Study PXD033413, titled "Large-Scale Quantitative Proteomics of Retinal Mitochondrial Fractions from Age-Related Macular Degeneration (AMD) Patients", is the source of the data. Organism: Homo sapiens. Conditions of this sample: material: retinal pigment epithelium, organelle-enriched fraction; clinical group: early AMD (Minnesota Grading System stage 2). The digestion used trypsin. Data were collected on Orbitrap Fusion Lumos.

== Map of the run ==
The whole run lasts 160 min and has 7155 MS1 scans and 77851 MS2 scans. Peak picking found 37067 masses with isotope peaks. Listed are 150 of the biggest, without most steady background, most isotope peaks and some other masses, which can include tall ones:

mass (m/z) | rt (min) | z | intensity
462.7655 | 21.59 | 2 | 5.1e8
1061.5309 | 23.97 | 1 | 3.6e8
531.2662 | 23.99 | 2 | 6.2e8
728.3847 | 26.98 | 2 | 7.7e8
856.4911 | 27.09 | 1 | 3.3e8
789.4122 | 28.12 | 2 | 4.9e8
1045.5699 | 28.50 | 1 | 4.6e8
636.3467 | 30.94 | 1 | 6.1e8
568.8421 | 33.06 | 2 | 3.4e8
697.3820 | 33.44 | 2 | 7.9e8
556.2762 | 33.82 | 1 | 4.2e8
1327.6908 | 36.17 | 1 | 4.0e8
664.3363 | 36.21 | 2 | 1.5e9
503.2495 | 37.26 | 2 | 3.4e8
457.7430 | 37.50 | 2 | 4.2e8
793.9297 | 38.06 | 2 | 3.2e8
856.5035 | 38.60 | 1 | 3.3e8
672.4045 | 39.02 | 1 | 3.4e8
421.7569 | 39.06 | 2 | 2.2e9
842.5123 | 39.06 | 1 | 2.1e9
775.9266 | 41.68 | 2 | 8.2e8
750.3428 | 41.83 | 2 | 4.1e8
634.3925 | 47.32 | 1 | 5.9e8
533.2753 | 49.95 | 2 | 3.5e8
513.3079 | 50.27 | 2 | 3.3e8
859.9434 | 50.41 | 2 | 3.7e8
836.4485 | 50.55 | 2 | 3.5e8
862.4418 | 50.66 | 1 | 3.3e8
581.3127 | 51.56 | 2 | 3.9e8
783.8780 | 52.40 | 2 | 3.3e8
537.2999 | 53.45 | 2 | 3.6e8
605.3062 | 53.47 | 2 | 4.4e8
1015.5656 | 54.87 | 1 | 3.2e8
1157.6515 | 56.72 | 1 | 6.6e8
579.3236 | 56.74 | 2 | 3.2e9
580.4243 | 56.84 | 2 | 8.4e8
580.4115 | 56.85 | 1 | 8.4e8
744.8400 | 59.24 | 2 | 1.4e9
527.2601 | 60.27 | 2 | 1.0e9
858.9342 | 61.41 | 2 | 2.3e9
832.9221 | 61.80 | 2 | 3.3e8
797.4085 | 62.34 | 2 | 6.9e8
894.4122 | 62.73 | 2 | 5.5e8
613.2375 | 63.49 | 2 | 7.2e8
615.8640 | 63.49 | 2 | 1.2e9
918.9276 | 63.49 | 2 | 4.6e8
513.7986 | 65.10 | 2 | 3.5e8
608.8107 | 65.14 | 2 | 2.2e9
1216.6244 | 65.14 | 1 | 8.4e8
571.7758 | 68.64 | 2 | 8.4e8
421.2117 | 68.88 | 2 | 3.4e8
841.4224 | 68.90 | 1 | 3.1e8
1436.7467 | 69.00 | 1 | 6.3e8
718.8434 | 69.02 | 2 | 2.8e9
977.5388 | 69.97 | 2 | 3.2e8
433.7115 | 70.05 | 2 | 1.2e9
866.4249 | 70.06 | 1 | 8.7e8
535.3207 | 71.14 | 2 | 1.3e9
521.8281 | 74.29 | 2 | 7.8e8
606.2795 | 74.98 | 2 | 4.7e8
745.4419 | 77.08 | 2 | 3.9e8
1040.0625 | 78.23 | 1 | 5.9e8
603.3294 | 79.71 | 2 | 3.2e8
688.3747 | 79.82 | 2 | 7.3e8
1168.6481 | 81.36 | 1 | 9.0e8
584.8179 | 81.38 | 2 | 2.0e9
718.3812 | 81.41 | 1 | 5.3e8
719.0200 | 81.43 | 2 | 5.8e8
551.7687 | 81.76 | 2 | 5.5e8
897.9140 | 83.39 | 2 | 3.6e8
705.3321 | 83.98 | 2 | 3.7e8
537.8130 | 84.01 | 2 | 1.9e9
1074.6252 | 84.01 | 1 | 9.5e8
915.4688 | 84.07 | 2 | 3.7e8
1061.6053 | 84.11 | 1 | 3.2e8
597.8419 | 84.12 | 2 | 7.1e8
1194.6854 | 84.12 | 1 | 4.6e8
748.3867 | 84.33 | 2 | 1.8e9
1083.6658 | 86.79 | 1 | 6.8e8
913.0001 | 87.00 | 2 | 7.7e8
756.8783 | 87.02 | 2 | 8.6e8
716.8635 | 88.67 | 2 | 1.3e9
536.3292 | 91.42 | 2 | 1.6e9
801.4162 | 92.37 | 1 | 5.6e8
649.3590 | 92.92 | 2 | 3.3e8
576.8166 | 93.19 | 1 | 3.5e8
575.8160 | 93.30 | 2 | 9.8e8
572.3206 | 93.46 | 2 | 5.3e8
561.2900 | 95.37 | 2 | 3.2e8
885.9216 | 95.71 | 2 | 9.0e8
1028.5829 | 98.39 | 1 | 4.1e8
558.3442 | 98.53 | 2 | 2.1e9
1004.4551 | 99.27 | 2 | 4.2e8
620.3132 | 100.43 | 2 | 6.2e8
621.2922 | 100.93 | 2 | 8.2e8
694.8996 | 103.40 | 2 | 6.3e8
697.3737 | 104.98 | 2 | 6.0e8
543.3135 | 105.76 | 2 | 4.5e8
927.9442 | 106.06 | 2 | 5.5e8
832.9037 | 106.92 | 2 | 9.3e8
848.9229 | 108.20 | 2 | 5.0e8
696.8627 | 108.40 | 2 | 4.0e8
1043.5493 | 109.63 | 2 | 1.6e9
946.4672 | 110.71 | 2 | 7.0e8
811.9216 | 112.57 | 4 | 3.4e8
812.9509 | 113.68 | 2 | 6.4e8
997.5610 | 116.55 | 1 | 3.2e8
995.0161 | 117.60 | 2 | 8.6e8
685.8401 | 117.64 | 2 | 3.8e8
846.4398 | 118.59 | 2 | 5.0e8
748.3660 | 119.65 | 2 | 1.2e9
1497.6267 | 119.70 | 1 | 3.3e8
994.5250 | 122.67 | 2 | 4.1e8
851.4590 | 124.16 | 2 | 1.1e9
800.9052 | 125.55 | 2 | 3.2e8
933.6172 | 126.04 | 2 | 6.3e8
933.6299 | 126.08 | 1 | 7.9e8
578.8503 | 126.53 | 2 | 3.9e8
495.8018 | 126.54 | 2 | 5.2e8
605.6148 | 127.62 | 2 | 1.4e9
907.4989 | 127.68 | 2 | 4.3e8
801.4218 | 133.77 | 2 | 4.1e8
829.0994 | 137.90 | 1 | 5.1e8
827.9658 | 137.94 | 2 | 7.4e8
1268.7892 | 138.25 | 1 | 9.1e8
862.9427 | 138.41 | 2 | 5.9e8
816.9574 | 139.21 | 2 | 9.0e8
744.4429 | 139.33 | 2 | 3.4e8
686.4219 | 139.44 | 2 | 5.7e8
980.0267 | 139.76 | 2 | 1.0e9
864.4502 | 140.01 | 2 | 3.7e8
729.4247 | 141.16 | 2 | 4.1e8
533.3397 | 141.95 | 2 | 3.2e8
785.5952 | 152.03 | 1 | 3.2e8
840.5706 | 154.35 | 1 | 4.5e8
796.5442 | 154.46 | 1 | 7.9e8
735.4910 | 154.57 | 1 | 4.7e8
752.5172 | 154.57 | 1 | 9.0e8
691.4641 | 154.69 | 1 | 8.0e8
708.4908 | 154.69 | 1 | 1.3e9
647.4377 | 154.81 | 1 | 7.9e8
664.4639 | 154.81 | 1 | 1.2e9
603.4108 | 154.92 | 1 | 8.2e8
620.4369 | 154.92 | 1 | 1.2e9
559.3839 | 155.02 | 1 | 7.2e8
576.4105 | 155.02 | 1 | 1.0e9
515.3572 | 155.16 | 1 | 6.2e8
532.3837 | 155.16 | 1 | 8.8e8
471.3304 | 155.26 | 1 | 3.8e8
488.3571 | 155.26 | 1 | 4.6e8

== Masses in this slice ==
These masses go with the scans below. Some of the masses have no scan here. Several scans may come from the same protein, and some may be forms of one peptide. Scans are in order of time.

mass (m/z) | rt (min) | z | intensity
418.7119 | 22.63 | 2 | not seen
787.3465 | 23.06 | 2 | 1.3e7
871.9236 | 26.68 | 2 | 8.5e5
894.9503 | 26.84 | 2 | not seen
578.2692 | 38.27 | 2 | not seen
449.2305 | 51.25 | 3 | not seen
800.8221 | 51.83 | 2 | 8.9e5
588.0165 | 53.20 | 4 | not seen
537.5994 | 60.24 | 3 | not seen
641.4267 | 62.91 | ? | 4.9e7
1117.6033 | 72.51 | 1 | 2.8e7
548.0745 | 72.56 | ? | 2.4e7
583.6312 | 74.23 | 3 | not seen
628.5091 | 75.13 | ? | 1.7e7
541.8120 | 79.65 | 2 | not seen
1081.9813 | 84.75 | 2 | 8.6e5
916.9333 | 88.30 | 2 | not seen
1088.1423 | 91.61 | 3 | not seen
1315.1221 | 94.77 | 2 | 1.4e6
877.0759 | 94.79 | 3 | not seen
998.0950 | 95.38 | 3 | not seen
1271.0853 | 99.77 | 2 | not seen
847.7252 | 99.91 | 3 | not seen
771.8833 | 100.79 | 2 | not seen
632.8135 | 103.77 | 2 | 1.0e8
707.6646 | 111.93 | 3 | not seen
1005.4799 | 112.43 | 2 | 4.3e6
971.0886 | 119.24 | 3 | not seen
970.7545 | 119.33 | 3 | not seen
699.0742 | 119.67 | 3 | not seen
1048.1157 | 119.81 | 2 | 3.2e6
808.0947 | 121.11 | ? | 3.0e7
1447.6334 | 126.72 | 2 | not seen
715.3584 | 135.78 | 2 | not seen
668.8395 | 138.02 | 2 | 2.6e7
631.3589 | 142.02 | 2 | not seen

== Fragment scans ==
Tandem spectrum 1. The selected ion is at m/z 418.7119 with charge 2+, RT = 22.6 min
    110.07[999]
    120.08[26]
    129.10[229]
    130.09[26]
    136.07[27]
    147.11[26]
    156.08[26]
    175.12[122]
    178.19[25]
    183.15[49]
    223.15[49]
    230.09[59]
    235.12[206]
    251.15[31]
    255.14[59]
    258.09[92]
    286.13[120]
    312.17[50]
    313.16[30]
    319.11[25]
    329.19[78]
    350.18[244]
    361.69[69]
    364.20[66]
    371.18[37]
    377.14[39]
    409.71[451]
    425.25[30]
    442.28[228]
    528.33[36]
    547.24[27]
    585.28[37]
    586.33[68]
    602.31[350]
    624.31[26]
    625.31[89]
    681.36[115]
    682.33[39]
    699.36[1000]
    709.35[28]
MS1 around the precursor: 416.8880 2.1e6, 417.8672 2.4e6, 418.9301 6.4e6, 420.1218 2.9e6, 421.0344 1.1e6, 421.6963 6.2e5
Fragment assignments: y1 (175.12), y3 (329.19), y4 (442.28), y5 (602.31), y6 (699.36), y6++ (350.18), b2 (235.12), y2-NH3 (255.14), y3-NH3 (312.17), y4-NH3 (425.25), y5-NH3 (585.28), y6-NH3 (682.33), b3-H2O (377.14), b5-H2O (547.24), p-H2O++ (409.71), internal PC[+57.0215]-CO (230.09), internal PC[+57.0215] (258.09), internal PC[+57.0215]L (371.18), imm H (110.07)
Plausible peptides: {"HPC[+57.0215]LGPR": 0.99}
Source protein: Retinal-specific phospholipid-transporting ATPase ABCA4 (ABCA4, P78363)

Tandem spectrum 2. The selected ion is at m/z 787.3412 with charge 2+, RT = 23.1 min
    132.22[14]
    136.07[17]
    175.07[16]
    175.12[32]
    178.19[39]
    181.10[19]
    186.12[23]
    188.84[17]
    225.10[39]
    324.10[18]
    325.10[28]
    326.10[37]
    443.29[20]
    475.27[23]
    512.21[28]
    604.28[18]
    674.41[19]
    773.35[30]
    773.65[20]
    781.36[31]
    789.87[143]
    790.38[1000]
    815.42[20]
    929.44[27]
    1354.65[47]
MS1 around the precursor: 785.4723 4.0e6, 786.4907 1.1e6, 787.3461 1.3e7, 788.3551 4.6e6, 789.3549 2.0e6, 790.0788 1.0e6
Fragment assignments: -
Plausible peptides: unidentified

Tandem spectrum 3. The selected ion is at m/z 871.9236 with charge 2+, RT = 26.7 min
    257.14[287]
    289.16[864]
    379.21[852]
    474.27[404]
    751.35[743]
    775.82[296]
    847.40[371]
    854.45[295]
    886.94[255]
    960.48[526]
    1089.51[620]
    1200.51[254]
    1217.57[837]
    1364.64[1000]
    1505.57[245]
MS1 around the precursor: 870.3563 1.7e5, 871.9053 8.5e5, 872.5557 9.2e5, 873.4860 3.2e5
Fragment assignments: y2 (289.16), y8 (960.48), y9 (1089.51), y10 (1217.57), y11 (1364.64), y12++ (751.35), b3 (379.21)
Plausible peptides: {"LQHFQELGEEKDNR": 0.99}
Source protein: Golgin subfamily A member 4 (GOLGA4, Q13439)

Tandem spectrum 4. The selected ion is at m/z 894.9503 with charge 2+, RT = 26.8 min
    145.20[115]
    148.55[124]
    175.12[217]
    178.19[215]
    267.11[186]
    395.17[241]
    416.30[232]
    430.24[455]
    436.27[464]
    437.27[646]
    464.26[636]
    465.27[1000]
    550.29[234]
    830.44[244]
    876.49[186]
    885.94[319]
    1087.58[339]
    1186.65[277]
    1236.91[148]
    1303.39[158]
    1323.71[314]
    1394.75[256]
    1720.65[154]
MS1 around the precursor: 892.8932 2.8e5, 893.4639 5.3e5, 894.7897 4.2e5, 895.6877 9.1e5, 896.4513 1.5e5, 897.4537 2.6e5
Fragment assignments: y1 (175.12), y3 (416.30), y9 (1087.58), y10 (1186.65), y11 (1323.71), y12 (1394.75), y14++ (830.44), b2 (267.11), b3 (395.17), p-H2O++ (885.94)
Plausible peptides: {"EHQAHVENLEADIKR": 0.99}
Source protein: Golgin subfamily A member 4 (GOLGA4, Q13439)

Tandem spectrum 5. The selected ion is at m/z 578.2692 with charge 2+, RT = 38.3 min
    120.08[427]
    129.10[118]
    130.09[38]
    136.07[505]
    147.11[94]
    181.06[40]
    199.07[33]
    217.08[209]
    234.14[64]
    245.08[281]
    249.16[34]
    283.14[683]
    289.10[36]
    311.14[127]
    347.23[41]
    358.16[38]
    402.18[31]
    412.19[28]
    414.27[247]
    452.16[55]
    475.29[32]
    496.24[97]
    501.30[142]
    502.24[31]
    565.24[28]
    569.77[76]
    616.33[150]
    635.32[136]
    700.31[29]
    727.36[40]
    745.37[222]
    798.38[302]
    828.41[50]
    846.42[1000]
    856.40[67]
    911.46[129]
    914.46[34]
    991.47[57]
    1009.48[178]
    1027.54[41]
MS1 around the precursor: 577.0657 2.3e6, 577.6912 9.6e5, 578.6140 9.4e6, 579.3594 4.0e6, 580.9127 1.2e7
Fragment assignments: y1 (147.11), y2 (234.14), y3 (347.23), y4 (475.29), y5 (635.32), y6 (798.38), y7 (911.46), b2 (245.08), b3 (358.16), y1-H2O (129.10), y1-NH3 (130.09), a2 (217.08), internal C[+57.0215]QI (402.18), internal YC[+57.0215]Q (452.16), internal IYC[+57.0215]Q (565.24), imm Y (136.07)
Plausible peptides: {"DEIYC[+57.0215]QISK": 0.99}
Source protein: Unconventional myosin-VIIa (MYO7A, Q13402)
Further peaks fit a co-eluting peptide: FYTEDSPGLK/2 at m/z 578.78, with b2 (311.14), b3 (412.19), y4 (414.27), y5 (501.30), y6 (616.33), y7 (745.37), y8 (846.42), y9 (1009.48)

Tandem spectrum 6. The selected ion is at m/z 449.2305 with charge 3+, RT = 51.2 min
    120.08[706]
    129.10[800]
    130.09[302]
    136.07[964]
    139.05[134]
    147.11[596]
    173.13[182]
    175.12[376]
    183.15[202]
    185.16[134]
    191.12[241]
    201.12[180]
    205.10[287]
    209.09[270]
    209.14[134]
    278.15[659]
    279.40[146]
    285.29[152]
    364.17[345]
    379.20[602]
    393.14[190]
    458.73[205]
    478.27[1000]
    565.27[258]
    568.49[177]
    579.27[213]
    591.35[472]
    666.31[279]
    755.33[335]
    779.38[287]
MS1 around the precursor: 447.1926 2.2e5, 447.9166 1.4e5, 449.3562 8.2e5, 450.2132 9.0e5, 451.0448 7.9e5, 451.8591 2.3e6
Fragment assignments: y1 (147.11), y2 (278.15), y3 (379.20), y4 (478.27), y5 (591.35), b7 (755.33), y1-H2O (129.10), y1-NH3 (130.09), internal VT-CO (173.13), internal VT (201.12), internal GDGY (393.14), imm F (120.08), imm Y (136.07)
Plausible peptides: {"SKFGDGYIVTMK": 0.90}
Source protein: Retinal-specific phospholipid-transporting ATPase ABCA4 (ABCA4, P78363)

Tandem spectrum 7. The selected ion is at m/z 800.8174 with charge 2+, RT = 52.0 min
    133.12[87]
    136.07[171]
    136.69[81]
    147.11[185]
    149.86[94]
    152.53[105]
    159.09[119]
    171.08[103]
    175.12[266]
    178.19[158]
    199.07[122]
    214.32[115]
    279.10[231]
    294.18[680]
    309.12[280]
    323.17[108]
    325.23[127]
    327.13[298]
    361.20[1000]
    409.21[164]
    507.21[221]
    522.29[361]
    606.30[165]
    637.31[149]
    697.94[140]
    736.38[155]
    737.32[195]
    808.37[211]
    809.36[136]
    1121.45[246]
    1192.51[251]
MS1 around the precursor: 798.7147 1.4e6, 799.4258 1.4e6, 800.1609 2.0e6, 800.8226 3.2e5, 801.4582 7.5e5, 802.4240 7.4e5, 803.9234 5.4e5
Fragment assignments: y1 (175.12), y2 (361.20), y5 (737.32), y6 (808.37), y10-CH4SO (1192.51), b2-H2O (199.07), b3-H2O (327.13), imm W (159.09)
Plausible peptides: {"ESQADDM[+15.9949]ANFDWR": 0.90}
Source protein: Retinal-specific phospholipid-transporting ATPase ABCA4 (ABCA4, P78363)

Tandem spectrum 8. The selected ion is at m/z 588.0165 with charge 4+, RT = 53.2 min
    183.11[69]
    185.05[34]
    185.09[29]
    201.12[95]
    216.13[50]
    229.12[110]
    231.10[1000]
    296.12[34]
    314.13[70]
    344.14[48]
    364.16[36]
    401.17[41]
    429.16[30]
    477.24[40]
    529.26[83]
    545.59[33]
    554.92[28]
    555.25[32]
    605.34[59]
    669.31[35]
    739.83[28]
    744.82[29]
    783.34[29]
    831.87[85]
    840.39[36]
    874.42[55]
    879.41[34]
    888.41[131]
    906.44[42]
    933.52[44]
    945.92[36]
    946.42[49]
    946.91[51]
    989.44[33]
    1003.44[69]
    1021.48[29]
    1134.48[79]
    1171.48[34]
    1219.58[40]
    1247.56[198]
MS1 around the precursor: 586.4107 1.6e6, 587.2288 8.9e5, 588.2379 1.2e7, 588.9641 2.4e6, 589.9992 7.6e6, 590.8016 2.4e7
Fragment assignments: y2 (231.10), b2 (229.12), b3 (344.14), b17++ (1003.44), y16-H2O++ (945.92), y16-NH3++ (946.42), a2 (201.12), internal SK (216.13), internal DPT-H2O (296.12), internal DPT (314.13), internal PEH (364.16), internal PTDS (401.17), internal DDPT (429.16), internal PEHI (477.24), internal PTDSK (529.26)
Plausible peptides: {"IDDPTDSKPEDWDKPEHIPD": 0.40}
Source protein: Calreticulin (CALR, P27797), if the peptide is right

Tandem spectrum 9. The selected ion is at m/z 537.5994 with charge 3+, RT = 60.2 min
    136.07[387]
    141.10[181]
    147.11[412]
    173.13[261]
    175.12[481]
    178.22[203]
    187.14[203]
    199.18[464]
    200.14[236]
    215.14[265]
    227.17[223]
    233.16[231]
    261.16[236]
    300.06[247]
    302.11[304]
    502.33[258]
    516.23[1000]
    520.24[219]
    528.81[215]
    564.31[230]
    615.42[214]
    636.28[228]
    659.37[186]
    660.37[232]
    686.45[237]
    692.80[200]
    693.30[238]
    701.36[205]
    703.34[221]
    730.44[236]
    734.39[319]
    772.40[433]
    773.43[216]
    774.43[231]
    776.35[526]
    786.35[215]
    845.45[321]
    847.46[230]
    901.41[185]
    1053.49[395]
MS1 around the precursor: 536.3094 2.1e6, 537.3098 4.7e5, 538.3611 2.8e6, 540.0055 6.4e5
Fragment assignments: y1 (147.11), y2 (261.16), y10++ (636.28), y11++ (692.80), b2 (227.17), a2 (199.18), y11++ isotope (693.30)
Plausible peptides: {"ILLFGC[+57.0215]EKEEMNK": 0.90}
Source protein: Golgin subfamily A member 4 (GOLGA4, Q13439)

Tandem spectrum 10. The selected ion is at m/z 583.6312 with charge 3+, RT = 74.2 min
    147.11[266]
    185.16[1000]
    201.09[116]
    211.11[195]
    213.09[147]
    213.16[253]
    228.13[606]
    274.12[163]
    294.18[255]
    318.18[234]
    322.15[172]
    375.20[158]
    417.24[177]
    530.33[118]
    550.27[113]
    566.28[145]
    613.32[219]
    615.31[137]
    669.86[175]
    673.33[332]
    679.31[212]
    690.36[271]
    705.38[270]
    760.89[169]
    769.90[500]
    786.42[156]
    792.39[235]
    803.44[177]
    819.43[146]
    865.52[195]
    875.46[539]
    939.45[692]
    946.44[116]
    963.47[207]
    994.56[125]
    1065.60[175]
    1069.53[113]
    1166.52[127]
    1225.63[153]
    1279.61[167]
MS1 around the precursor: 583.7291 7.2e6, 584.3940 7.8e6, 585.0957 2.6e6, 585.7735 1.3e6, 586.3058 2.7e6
Fragment assignments: y1 (147.11), y3 (318.18), y4 (417.24), y5 (530.33), y6 (690.36), y7 (803.44), y8 (963.47), b6 (673.33), b7 (786.42), b8 (946.44)
Plausible peptides: {"KMLGNEIC[+57.0215]LC[+57.0215]IVGNK": 0.99}
Source protein: Ras-related protein Rab-21 (RAB21, Q9UL25)
Further peaks fit a co-eluting peptide: LVEALC[+57.0215]AEHQINLIK/3 at m/z 584.32, with b2 (213.16), y7 (865.52), y8 (994.56), y9 (1065.60), y10 (1225.63)

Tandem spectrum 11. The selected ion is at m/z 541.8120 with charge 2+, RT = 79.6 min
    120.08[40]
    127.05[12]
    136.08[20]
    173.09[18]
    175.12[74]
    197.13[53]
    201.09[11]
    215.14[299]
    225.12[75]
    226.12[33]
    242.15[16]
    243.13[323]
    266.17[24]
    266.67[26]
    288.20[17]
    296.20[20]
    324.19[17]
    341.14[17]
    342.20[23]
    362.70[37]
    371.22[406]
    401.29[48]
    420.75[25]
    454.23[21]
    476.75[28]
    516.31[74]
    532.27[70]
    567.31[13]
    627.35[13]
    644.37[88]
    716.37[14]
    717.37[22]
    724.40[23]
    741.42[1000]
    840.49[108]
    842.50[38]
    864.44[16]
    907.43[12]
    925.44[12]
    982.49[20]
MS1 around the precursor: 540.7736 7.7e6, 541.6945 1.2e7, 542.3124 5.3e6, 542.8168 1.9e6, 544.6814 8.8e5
Fragment assignments: y1 (175.12), y2 (288.20), y3 (401.29), y4 (516.31), y5 (644.37), y6 (741.42), y6++ (371.22), y7 (840.49), y7++ (420.75), b2 (243.13), b3 (342.20), b5 (567.31), y5-NH3 (627.35), y6-NH3 (724.40), y6-NH3++ (362.70), b2-H2O (225.12), b3-H2O (324.19), a2 (215.14), internal VP (197.13), internal PQ (226.12), internal PQD (341.14), internal PQDL (454.23)
Plausible peptides: {"ELVPQDLIR": 0.99}
Source protein: Unconventional myosin-VIIa (MYO7A, Q13402)

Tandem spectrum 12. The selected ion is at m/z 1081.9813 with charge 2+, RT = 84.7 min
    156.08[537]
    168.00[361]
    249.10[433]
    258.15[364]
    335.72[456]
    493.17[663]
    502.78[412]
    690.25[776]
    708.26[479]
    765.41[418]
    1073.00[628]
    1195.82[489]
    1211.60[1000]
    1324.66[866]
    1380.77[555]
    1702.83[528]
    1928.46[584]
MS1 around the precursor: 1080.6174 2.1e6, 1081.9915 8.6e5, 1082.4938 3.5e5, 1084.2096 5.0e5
Fragment assignments: y10 (1211.60), y11 (1324.66), b2 (249.10), b4 (493.17), b6 (708.26), y2-H2O (258.15), b6-H2O (690.25), p-H2O++ (1073.00)
Plausible peptides: {"[-17.0265]-QHEDQSMIGHLQEELEEK": 0.90}
Source protein: Golgin subfamily A member 4 (GOLGA4, Q13439)

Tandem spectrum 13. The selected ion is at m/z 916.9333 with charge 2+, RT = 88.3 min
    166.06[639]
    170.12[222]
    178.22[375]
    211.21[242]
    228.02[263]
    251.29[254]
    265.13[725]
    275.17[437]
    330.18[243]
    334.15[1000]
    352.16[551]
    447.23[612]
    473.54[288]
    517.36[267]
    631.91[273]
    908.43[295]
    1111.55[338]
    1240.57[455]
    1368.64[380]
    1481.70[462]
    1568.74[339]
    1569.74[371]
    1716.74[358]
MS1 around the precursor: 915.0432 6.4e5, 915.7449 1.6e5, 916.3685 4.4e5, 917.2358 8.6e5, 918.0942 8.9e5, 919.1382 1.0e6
Fragment assignments: y3 (275.17), y12 (1240.57), y13 (1368.64), y14 (1481.70), y15 (1568.74), b1 (166.06), b2 (265.13), b3 (352.16), b3-H2O (334.15), b4-H2O (447.23), p-NH3++ (908.43), y15 isotope (1569.74)
Plausible peptides: {"[+27.9949]-HVSIQEAESYAESVGAK": 0.40}
Source protein: Ras-related protein Rab-21 (RAB21, Q9UL25), if the peptide is right

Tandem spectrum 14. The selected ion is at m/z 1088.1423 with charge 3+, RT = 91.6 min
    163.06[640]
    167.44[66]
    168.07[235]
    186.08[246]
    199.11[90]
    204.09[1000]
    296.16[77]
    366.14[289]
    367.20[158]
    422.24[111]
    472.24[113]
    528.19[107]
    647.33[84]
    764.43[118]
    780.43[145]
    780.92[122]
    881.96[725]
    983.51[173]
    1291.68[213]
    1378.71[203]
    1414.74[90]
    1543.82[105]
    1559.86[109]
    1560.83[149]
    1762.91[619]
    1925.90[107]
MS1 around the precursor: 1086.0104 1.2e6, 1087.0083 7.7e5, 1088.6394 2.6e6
Fragment assignments: y3 (422.24), y6 (764.43), b2 (199.11), b5 (472.24), b4-H2O (367.20), HexNAc-2H2O (168.07), HexNAc-H2O (186.08), HexNAc (204.09), HexHexNAc (366.14), Hex2HexNAc (528.19), Y0++ (780.43), Y1++ (881.96), Y2++ (983.51), Y0 (1559.86), Y1 (1762.91)
Plausible peptides: {"TPSVSPN[+1702.5813]ITQLFQK": 0.90}
Source protein: Retinal-specific phospholipid-transporting ATPase ABCA4 (ABCA4, P78363)

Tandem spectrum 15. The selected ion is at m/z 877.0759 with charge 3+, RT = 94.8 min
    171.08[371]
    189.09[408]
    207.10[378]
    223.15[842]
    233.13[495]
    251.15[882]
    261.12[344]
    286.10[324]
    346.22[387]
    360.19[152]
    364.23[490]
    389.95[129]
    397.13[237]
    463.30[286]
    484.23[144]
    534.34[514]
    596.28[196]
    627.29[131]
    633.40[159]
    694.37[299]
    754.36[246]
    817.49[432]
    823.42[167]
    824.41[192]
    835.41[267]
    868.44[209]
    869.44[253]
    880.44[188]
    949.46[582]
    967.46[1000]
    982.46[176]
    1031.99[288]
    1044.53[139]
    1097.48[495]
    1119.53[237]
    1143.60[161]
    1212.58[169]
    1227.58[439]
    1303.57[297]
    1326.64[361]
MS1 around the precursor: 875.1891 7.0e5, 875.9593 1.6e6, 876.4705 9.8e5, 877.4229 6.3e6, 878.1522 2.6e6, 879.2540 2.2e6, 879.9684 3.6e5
Fragment assignments: y2 (207.10), y12 (1303.57), b2 (251.15), b3 (364.23), b4 (463.30), b5 (534.34), b6 (694.37), b7 (823.42), b8 (880.44), b9 (967.46), b9++ (484.23), b11 (1227.58), b12 (1326.64), y2-H2O (189.09), b3-H2O (346.22), b9-H2O (949.46), a2 (223.15), internal PY-CO (233.13), internal PY (261.12), internal PYV (360.19), internal PVHFD (596.28)
Plausible peptides: {"HIIVAC[+57.0215]EGSPYVPVHFDASVEDST": 0.90}
Source protein: Ribonuclease pancreatic (RNASE1, P07998)

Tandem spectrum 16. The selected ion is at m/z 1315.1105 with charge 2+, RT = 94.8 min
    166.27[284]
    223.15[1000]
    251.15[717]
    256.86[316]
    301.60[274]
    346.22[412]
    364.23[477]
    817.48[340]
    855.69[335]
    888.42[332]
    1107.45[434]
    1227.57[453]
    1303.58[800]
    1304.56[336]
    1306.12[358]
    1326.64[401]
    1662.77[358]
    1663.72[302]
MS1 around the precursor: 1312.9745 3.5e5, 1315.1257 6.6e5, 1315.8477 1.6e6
The same neutral mass as scan 15, at another charge and at about the same time. Shared peaks include that scan's b2, b3, b11, b12 and y12.
Fragment assignments: y10 (1107.45), y12 (1303.58), y15 (1662.77), b2 (251.15), b3 (364.23), b11 (1227.57), b12 (1326.64), b3-H2O (346.22), a2 (223.15), p-H2O++ (1306.12)
Plausible peptides: {"HIIVAC[+57.0215]EGSPYVPVHFDASVEDST": 0.90}
Source protein: Ribonuclease pancreatic (RNASE1, P07998)

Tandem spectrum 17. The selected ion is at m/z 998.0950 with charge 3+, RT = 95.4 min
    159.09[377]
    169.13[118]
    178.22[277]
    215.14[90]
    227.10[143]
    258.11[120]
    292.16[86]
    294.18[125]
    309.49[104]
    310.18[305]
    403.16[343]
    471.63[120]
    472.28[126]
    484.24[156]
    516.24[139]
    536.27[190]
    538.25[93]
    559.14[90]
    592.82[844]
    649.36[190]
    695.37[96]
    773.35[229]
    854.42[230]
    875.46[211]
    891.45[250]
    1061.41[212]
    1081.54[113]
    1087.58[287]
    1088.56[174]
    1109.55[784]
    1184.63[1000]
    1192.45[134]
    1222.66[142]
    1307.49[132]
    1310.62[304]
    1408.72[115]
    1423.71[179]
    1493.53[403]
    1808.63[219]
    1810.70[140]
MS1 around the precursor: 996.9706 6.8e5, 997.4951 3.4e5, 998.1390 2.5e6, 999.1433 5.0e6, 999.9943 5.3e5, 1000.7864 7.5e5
Fragment assignments: y2 (310.18), y4 (536.27), y7 (891.45), y9 (1087.58), y10 (1184.63), y10++ (592.82), b8 (1061.41), b9 (1192.45), b10 (1307.49), b12 (1493.53), b14 (1808.63), y2-H2O (292.16), b4-NH3++ (227.10), internal PPV (294.18), internal PPVIQN (649.36), imm W (159.09)
Plausible peptides: {"KPEDW[+31.9898]DEEMDGEWEPPVIQNPEYK": 0.35}
Source protein: Calreticulin (CALR, P27797), if the peptide is right

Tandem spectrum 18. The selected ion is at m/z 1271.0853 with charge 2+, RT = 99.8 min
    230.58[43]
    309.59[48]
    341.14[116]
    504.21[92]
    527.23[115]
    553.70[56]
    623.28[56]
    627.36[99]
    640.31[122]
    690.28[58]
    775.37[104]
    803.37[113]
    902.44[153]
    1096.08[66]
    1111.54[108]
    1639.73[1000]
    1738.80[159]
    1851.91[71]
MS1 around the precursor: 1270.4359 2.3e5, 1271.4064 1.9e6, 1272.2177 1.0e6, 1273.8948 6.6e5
Fragment assignments: y7 (627.36), y11 (1111.54), y17 (1639.73), y18 (1738.80), y19 (1851.91), b4 (504.21), b5 (690.28), b6 (803.37), b7 (902.44), internal PDQ (341.14), internal PDQW (527.23), internal PDQWI (640.31)
Plausible peptides: {"YPDQWIVPGGGMEPEEEPGGAAVR": 0.90}
Source protein: Diphosphoinositol polyphosphate phosphohydrolase 2 (NUDT4, Q9NZJ9) (or a close relative)

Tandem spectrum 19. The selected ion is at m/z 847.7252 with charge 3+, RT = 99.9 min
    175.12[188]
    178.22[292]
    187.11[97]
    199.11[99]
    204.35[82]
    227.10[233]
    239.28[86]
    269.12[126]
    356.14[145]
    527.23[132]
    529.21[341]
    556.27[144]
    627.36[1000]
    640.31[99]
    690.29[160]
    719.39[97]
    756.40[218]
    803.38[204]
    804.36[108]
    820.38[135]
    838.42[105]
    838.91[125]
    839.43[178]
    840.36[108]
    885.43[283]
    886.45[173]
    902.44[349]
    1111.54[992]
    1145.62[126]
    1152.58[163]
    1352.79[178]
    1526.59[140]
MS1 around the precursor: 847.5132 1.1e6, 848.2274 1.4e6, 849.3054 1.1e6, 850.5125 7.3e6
The same neutral mass as scan 18, in a different charge state and at about the same time. Shared peaks include scan 18's b5, b6, b7, y7 and y11.
Fragment assignments: y1 (175.12), y7 (627.36), y8 (756.40), y9 (885.43), y11 (1111.54), y11++ (556.27), y17++ (820.38), b5 (690.29), b6 (803.38), b7 (902.44), internal EP-CO (199.11), internal EP (227.10), internal PGGG (269.12), internal EPE (356.14), internal PDQW (527.23), internal PGGGME (529.21), internal PDQWI (640.31)
Plausible peptides: {"YPDQWIVPGGGMEPEEEPGGAAVR": 0.90}
Source protein: Diphosphoinositol polyphosphate phosphohydrolase 2 (NUDT4, Q9NZJ9) (or a close relative)

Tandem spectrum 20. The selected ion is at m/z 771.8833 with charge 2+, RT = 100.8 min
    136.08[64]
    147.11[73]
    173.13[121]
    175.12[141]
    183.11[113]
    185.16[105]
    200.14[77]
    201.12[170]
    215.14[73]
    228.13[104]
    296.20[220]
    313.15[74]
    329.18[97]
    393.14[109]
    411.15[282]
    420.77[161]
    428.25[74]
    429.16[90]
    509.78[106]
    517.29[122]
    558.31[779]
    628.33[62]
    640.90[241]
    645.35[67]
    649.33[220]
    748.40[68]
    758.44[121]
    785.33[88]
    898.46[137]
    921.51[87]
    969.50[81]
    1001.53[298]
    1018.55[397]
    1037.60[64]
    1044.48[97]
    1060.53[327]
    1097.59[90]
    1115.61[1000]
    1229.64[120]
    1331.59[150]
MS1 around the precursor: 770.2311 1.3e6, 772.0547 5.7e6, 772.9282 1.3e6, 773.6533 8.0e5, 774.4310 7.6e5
Fragment assignments: y1 (147.11), y4 (517.29), y6 (758.44), y8 (1001.53), b4 (429.16), b7 (785.33), y5-NH3 (628.33), y9-NH3 (1097.59), b4-H2O (411.15)
Plausible peptides: {"[-17.0265]-QDTTLNELQEQLK": 0.99}
Source protein: Golgin subfamily A member 4 (GOLGA4, Q13439)

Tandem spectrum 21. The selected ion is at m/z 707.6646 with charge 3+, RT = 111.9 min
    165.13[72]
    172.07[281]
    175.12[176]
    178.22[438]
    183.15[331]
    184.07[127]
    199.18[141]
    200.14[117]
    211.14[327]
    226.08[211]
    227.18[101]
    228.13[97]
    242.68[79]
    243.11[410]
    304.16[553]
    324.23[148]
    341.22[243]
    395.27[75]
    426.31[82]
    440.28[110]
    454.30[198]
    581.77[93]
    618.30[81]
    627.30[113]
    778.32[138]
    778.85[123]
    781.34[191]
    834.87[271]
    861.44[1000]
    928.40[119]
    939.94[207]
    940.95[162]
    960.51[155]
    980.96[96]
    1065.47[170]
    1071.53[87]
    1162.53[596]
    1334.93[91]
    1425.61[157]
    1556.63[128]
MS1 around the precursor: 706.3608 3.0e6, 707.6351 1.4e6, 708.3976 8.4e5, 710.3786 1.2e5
Fragment assignments: y1 (175.12), y2 (304.16), y6 (781.34), y7 (928.40), y8 (1065.47), y9 (1162.53), y9++ (581.77), y12++ (778.32), y13++ (834.87), y15++ (939.94), b2 (172.07), b3 (243.11), b3-NH3 (226.08), internal PI-CO (183.15), internal II-CO (199.18), internal PI (211.14), internal II (227.18), internal PII (324.23), internal APII (395.27)
Plausible peptides: {"NGAPIIMS[+27.9949]FPHFYQADER": 0.85}
Source protein: Lysosome membrane protein 2 (SCARB2, Q14108)

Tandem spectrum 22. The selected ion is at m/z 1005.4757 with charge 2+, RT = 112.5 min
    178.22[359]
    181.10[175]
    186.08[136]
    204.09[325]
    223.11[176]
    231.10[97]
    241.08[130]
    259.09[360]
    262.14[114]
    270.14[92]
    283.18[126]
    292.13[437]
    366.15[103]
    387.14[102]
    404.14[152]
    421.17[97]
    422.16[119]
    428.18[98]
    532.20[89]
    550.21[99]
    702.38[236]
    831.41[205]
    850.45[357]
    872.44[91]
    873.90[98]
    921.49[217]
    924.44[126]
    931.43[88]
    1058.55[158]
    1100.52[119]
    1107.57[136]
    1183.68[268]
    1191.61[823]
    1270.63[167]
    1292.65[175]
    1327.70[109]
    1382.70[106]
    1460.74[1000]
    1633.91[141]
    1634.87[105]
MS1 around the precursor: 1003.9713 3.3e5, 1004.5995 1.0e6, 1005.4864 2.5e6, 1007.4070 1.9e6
Fragment assignments: y2 (262.14), y8 (924.44), y11 (1191.61), y12 (1292.65), y14 (1460.74), b2 (259.09), b3 (422.16), b4 (550.21), b2-H2O (241.08), b3-H2O (404.14), a2 (231.10), internal PAT (270.14), internal YQ (292.13), internal EYQ (421.17)
Plausible peptides: {"EEYQPATPGLGMFVEVKD": 0.90}
Source protein: Transmembrane emp24 domain-containing protein 9 (TMED9, Q9BVK6)

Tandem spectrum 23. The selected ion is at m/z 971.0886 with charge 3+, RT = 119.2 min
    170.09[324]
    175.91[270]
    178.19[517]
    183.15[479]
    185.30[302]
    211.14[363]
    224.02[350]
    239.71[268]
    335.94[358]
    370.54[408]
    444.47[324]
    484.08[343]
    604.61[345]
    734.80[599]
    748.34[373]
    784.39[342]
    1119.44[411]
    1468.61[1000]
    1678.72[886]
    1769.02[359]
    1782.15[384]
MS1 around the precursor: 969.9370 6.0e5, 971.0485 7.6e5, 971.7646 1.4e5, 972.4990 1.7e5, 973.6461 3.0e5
Fragment assignments: y12 (1468.61), y12++ (734.80), y14 (1678.72), b10 (1119.44)
Plausible peptides: {"EM[+15.9949]VEEDLDAALPLPDEDEEDLSEYK via the M+1 peak": 0.60}
Source protein: Unconventional myosin-VIIa (MYO7A, Q13402), if the peptide is right

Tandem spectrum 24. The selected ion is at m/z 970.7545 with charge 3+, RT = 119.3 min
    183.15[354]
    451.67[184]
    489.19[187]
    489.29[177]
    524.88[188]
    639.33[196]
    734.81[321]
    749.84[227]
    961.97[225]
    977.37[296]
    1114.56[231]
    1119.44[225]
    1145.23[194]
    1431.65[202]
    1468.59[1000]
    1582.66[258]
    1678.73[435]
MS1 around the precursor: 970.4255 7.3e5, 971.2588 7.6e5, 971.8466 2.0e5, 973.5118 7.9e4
Fragment assignments: y5 (639.33), y12 (1468.59), y12++ (734.81), y14 (1678.73), b8 (977.37), b10 (1119.44)
Plausible peptides: {"EM[+15.9949]VEEDLDAALPLPDEDEEDLSEYK": 0.60}
Source protein: Unconventional myosin-VIIa (MYO7A, Q13402), if the peptide is right

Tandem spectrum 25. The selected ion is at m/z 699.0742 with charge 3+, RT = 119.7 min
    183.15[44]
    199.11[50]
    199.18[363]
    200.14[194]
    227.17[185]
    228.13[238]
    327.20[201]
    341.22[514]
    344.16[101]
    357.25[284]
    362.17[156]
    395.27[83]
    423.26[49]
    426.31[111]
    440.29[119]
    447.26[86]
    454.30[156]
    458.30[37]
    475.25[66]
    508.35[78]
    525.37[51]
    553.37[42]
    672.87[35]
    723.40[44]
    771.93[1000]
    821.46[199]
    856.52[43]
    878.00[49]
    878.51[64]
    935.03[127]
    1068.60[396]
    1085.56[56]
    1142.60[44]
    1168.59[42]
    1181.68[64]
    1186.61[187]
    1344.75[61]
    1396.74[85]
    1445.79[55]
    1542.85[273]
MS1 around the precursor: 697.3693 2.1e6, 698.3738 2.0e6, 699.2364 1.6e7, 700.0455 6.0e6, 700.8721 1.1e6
Fragment assignments: y3 (357.25), y4 (458.30), y7 (856.52), y9 (1068.60), y10 (1181.68), y11 (1344.75), y11++ (672.87), y12 (1445.79), y12++ (723.40), y13 (1542.85), y13++ (771.93), y14++ (821.46), y15++ (878.00), y16++ (935.03), b2 (227.17), b3 (341.22), b4 (454.30), b5 (553.37), y4-H2O (440.29), a2 (199.18), a4 (426.31), a5 (525.37), internal PT (199.11), internal LN-CO (200.14), internal LN (228.13), internal NLV (327.20), internal PTY-H2O (344.16), internal PTY (362.17), internal PTYI (475.25), y15++ isotope (878.51)
Plausible peptides: {"LLNLVPTYIPDREITPLK": 0.99}
Source protein: Unconventional myosin-VIIa (MYO7A, Q13402)

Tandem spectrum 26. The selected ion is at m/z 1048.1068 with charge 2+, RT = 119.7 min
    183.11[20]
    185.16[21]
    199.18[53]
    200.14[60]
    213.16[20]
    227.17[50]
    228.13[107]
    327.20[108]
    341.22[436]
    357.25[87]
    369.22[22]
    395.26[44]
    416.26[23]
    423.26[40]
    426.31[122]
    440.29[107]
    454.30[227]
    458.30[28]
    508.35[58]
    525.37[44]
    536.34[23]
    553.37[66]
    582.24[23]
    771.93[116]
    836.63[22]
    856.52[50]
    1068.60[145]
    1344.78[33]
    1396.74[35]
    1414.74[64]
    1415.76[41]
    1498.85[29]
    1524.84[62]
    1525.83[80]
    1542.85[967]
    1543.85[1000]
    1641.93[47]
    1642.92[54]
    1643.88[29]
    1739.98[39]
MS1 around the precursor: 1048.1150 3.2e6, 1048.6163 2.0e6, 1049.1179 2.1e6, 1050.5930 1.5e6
The same neutral mass as scan 25, in a different charge state and at about the same time. Shared peaks include scan 25's b4, b5, y3, y4, y7, y9, y13 and y13++.
Fragment assignments: y3 (357.25), y4 (458.30), y7 (856.52), y9 (1068.60), y13 (1542.85), y13++ (771.93), y14 (1641.93), b2 (227.17), b3 (341.22), b4 (454.30), b5 (553.37), b13 (1524.84), y4-H2O (440.29), y13-NH3 (1525.83), b5-NH3 (536.34), a2 (199.18), a4 (426.31), a5 (525.37), internal LV-CO (185.16), internal LN-CO (200.14), internal LV (213.16), internal LN (228.13), internal NLV (327.20), y13 isotope (1543.85)
Plausible peptides: {"LLNLVPTYIPDREITPLK": 0.99}
Source protein: Unconventional myosin-VIIa (MYO7A, Q13402)

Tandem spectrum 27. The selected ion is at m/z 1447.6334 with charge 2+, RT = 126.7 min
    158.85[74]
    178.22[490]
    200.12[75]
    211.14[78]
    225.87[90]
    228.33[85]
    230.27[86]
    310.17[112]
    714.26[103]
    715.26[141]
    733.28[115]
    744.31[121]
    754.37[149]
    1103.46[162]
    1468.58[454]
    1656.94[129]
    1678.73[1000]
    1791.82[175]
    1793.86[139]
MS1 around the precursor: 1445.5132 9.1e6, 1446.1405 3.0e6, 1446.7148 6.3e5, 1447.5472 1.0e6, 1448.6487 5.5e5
Fragment assignments: y2 (310.17), y6 (754.37), y12 (1468.58), y14 (1678.73), y15 (1791.82), b6 (733.28), b10 (1103.46), b6-H2O (715.26), internal LP (211.14)
Plausible peptides: {"EMVEEDLDAALPLPDEDEEDLSEYK": 0.90}
Source protein: Unconventional myosin-VIIa (MYO7A, Q13402)

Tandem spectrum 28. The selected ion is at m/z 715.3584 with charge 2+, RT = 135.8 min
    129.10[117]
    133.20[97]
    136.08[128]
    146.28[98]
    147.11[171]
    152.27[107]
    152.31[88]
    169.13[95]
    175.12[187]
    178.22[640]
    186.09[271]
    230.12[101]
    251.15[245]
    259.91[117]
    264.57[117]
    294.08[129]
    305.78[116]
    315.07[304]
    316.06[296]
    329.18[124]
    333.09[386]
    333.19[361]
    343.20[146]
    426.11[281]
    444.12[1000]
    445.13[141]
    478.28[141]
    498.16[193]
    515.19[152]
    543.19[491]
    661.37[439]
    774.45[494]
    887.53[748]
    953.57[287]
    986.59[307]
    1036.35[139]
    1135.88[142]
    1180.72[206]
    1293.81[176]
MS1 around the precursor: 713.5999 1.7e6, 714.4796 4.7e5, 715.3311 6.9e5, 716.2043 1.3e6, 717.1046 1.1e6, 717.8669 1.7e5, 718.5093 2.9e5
Fragment assignments: y1 (147.11), y2 (333.19), y5 (661.37), y6 (774.45), y7 (887.53), y8 (986.59), b3 (316.06), b4 (444.12), b5 (543.19), y1-H2O (129.10), b4-H2O (426.11), a5 (515.19), internal GQ (186.09), internal TQV (329.18), internal LTQ (343.20)
Plausible peptides: {"C[+39.9949]DGQVLLTQVWK": 0.70}
Source protein: FERM, ARHGEF and pleckstrin domain-containing protein 2 (FARP2, O94887), if the peptide is right

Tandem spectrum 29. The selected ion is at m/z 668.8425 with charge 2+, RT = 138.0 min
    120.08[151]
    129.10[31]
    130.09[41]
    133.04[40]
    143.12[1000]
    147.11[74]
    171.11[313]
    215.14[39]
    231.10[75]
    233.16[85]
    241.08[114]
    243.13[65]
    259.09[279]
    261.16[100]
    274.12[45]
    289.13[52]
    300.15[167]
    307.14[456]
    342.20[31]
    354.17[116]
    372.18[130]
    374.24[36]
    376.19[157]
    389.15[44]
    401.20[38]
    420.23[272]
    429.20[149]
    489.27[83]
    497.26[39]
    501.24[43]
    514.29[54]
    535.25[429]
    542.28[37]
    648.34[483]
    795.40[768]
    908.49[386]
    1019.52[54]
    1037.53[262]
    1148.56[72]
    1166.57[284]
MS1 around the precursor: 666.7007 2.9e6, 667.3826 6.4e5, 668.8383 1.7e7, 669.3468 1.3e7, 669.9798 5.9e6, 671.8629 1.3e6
Fragment assignments: y1 (147.11), y2 (307.14), y3 (420.23), y4 (535.25), y5 (648.34), y6 (795.40), y7 (908.49), y8 (1037.53), y9 (1166.57), b2 (171.11), b3 (300.15), b4 (429.20), b5 (542.28), y1-H2O (129.10), y1-NH3 (130.09), y2-H2O (289.13), y8-H2O (1019.52), y9-H2O (1148.56), a2 (143.12), a4 (401.20), a5 (514.29), internal IE-CO (215.14), internal EE-CO (231.10), internal LF-CO (233.16), internal EE-H2O (241.08), internal IE (243.13), internal EE (259.09), internal LF (261.16), internal LC[+57.0215] (274.12), internal LDL (342.20), internal IEE-H2O (354.17), internal IEE (372.18), internal LFL (374.24), internal FLD (376.19), internal DLC[+57.0215] (389.15), internal LFLD (489.27), imm F (120.08), imm C(cam) (133.04)
Plausible peptides: {"GIEELFLDLC[+57.0215]K": 0.99}
Source protein: Ras-related protein Rab-21 (RAB21, Q9UL25)

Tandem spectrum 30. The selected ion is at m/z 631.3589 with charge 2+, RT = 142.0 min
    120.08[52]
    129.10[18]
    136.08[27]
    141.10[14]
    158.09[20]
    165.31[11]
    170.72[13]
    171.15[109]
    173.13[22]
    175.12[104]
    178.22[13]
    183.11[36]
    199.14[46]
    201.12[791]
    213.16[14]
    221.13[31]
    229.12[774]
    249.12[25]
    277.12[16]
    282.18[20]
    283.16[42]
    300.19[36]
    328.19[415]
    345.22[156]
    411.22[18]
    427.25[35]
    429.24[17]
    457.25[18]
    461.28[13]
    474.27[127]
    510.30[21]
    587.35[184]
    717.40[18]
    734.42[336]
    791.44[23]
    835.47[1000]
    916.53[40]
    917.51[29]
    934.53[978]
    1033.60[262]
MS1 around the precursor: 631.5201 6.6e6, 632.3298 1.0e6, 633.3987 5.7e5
Fragment assignments: y1 (175.12), y3 (345.22), y4 (474.27), y5 (587.35), y6 (734.42), y7 (835.47), y8 (934.53), y9 (1033.60), b2 (229.12), b3 (328.19), b4 (427.25), y1-NH3 (158.09), y4-NH3 (457.25), y6-NH3 (717.40), y8-H2O (916.53), b5-H2O (510.30), a2 (201.12), a3 (300.19), internal VV-CO (171.15), internal VV (199.14), internal LV (213.16), internal TF-CO (221.13), internal TF (249.12), imm F (120.08)
Plausible peptides: {"DLVVTFLEGLR": 0.99}
Source protein: Unconventional myosin-VIIa (MYO7A, Q13402)

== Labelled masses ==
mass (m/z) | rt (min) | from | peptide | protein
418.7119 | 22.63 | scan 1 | HPC[+57.0215]LGPR | ABCA4
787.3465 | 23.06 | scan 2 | not assigned | -
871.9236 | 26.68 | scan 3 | LQHFQELGEEKDNR | GOLGA4
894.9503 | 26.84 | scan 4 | EHQAHVENLEADIKR | GOLGA4
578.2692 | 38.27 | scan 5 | DEIYC[+57.0215]QISK | MYO7A
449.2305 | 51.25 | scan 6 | SKFGDGYIVTMK | ABCA4
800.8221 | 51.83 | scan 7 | ESQADDM[+15.9949]ANFDWR | ABCA4
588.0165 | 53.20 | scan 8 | IDDPTDSKPEDWDKPEHIPD (only a guess) | CALR, if the peptide is right
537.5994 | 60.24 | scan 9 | ILLFGC[+57.0215]EKEEMNK | GOLGA4
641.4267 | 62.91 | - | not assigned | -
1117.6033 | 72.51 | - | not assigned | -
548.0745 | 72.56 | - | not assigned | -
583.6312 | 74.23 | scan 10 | KMLGNEIC[+57.0215]LC[+57.0215]IVGNK | RAB21
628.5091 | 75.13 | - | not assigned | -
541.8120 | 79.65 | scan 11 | ELVPQDLIR | MYO7A
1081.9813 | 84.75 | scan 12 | [-17.0265]-QHEDQSMIGHLQEELEEK | GOLGA4
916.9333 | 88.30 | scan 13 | [+27.9949]-HVSIQEAESYAESVGAK (only a guess) | RAB21, if the peptide is right
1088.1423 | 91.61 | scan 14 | TPSVSPN[+1702.5813]ITQLFQK | ABCA4
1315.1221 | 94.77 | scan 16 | HIIVAC[+57.0215]EGSPYVPVHFDASVEDST | RNASE1
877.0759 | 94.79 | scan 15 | HIIVAC[+57.0215]EGSPYVPVHFDASVEDST | RNASE1
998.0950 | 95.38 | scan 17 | KPEDW[+31.9898]DEEMDGEWEPPVIQNPEYK (only a guess) | CALR, if the peptide is right
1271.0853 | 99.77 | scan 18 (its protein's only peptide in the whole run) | YPDQWIVPGGGMEPEEEPGGAAVR | NUDT4 (or a close relative) (rests on one peptide)
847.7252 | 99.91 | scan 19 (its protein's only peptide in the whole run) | YPDQWIVPGGGMEPEEEPGGAAVR | NUDT4 (or a close relative) (rests on one peptide)
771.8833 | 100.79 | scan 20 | [-17.0265]-QDTTLNELQEQLK | GOLGA4
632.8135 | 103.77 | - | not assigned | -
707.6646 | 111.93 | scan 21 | NGAPIIMS[+27.9949]FPHFYQADER | SCARB2
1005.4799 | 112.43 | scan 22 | EEYQPATPGLGMFVEVKD | TMED9
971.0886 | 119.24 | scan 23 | EM[+15.9949]VEEDLDAALPLPDEDEEDLSEYK via the M+1 peak (uncertain) | MYO7A, if the peptide is right
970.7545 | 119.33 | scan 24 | EM[+15.9949]VEEDLDAALPLPDEDEEDLSEYK (uncertain) | MYO7A, if the peptide is right
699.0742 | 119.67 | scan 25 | LLNLVPTYIPDREITPLK | MYO7A
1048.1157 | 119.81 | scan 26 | LLNLVPTYIPDREITPLK | MYO7A
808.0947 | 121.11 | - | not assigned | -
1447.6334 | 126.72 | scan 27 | EMVEEDLDAALPLPDEDEEDLSEYK | MYO7A
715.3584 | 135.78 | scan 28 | C[+39.9949]DGQVLLTQVWK (uncertain) | FARP2, if the peptide is right
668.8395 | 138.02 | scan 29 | GIEELFLDLC[+57.0215]K | RAB21
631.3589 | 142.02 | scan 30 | DLVVTFLEGLR | MYO7A

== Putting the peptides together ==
- Scans 1, 6, 7 and 14: 4 peptides of Retinal-specific phospholipid-transporting ATPase ABCA4 (ABCA4, P78363). These scans cover residues 488-500, 1301-1307, 1463-1476 and 2159-2170 of its 2273 residues.
- Scans 3, 4, 9, 12 and 20: 5 peptides of Golgin subfamily A member 4 (GOLGA4, Q13439). These scans cover residues 774-788, 1080-1092, 1104-1116, 1566-1579 and 1787-1804 of its 2230 residues.
- Scans 5, 11, 25, 26, 27 and 30: 5 peptides of Unconventional myosin-VIIa (MYO7A, Q13402). These scans cover residues 976-1000, 1169-1177, 1409-1426, 1592-1602 and 2062-2070 of its 2215 residues. Scans 23 and 24 may belong here too.
- Scans 10 and 29: 2 peptides of Ras-related protein Rab-21 (RAB21, Q9UL25). These scans cover residues 119-133 and 168-178 of its 225 residues. Scan 13 may belong here too.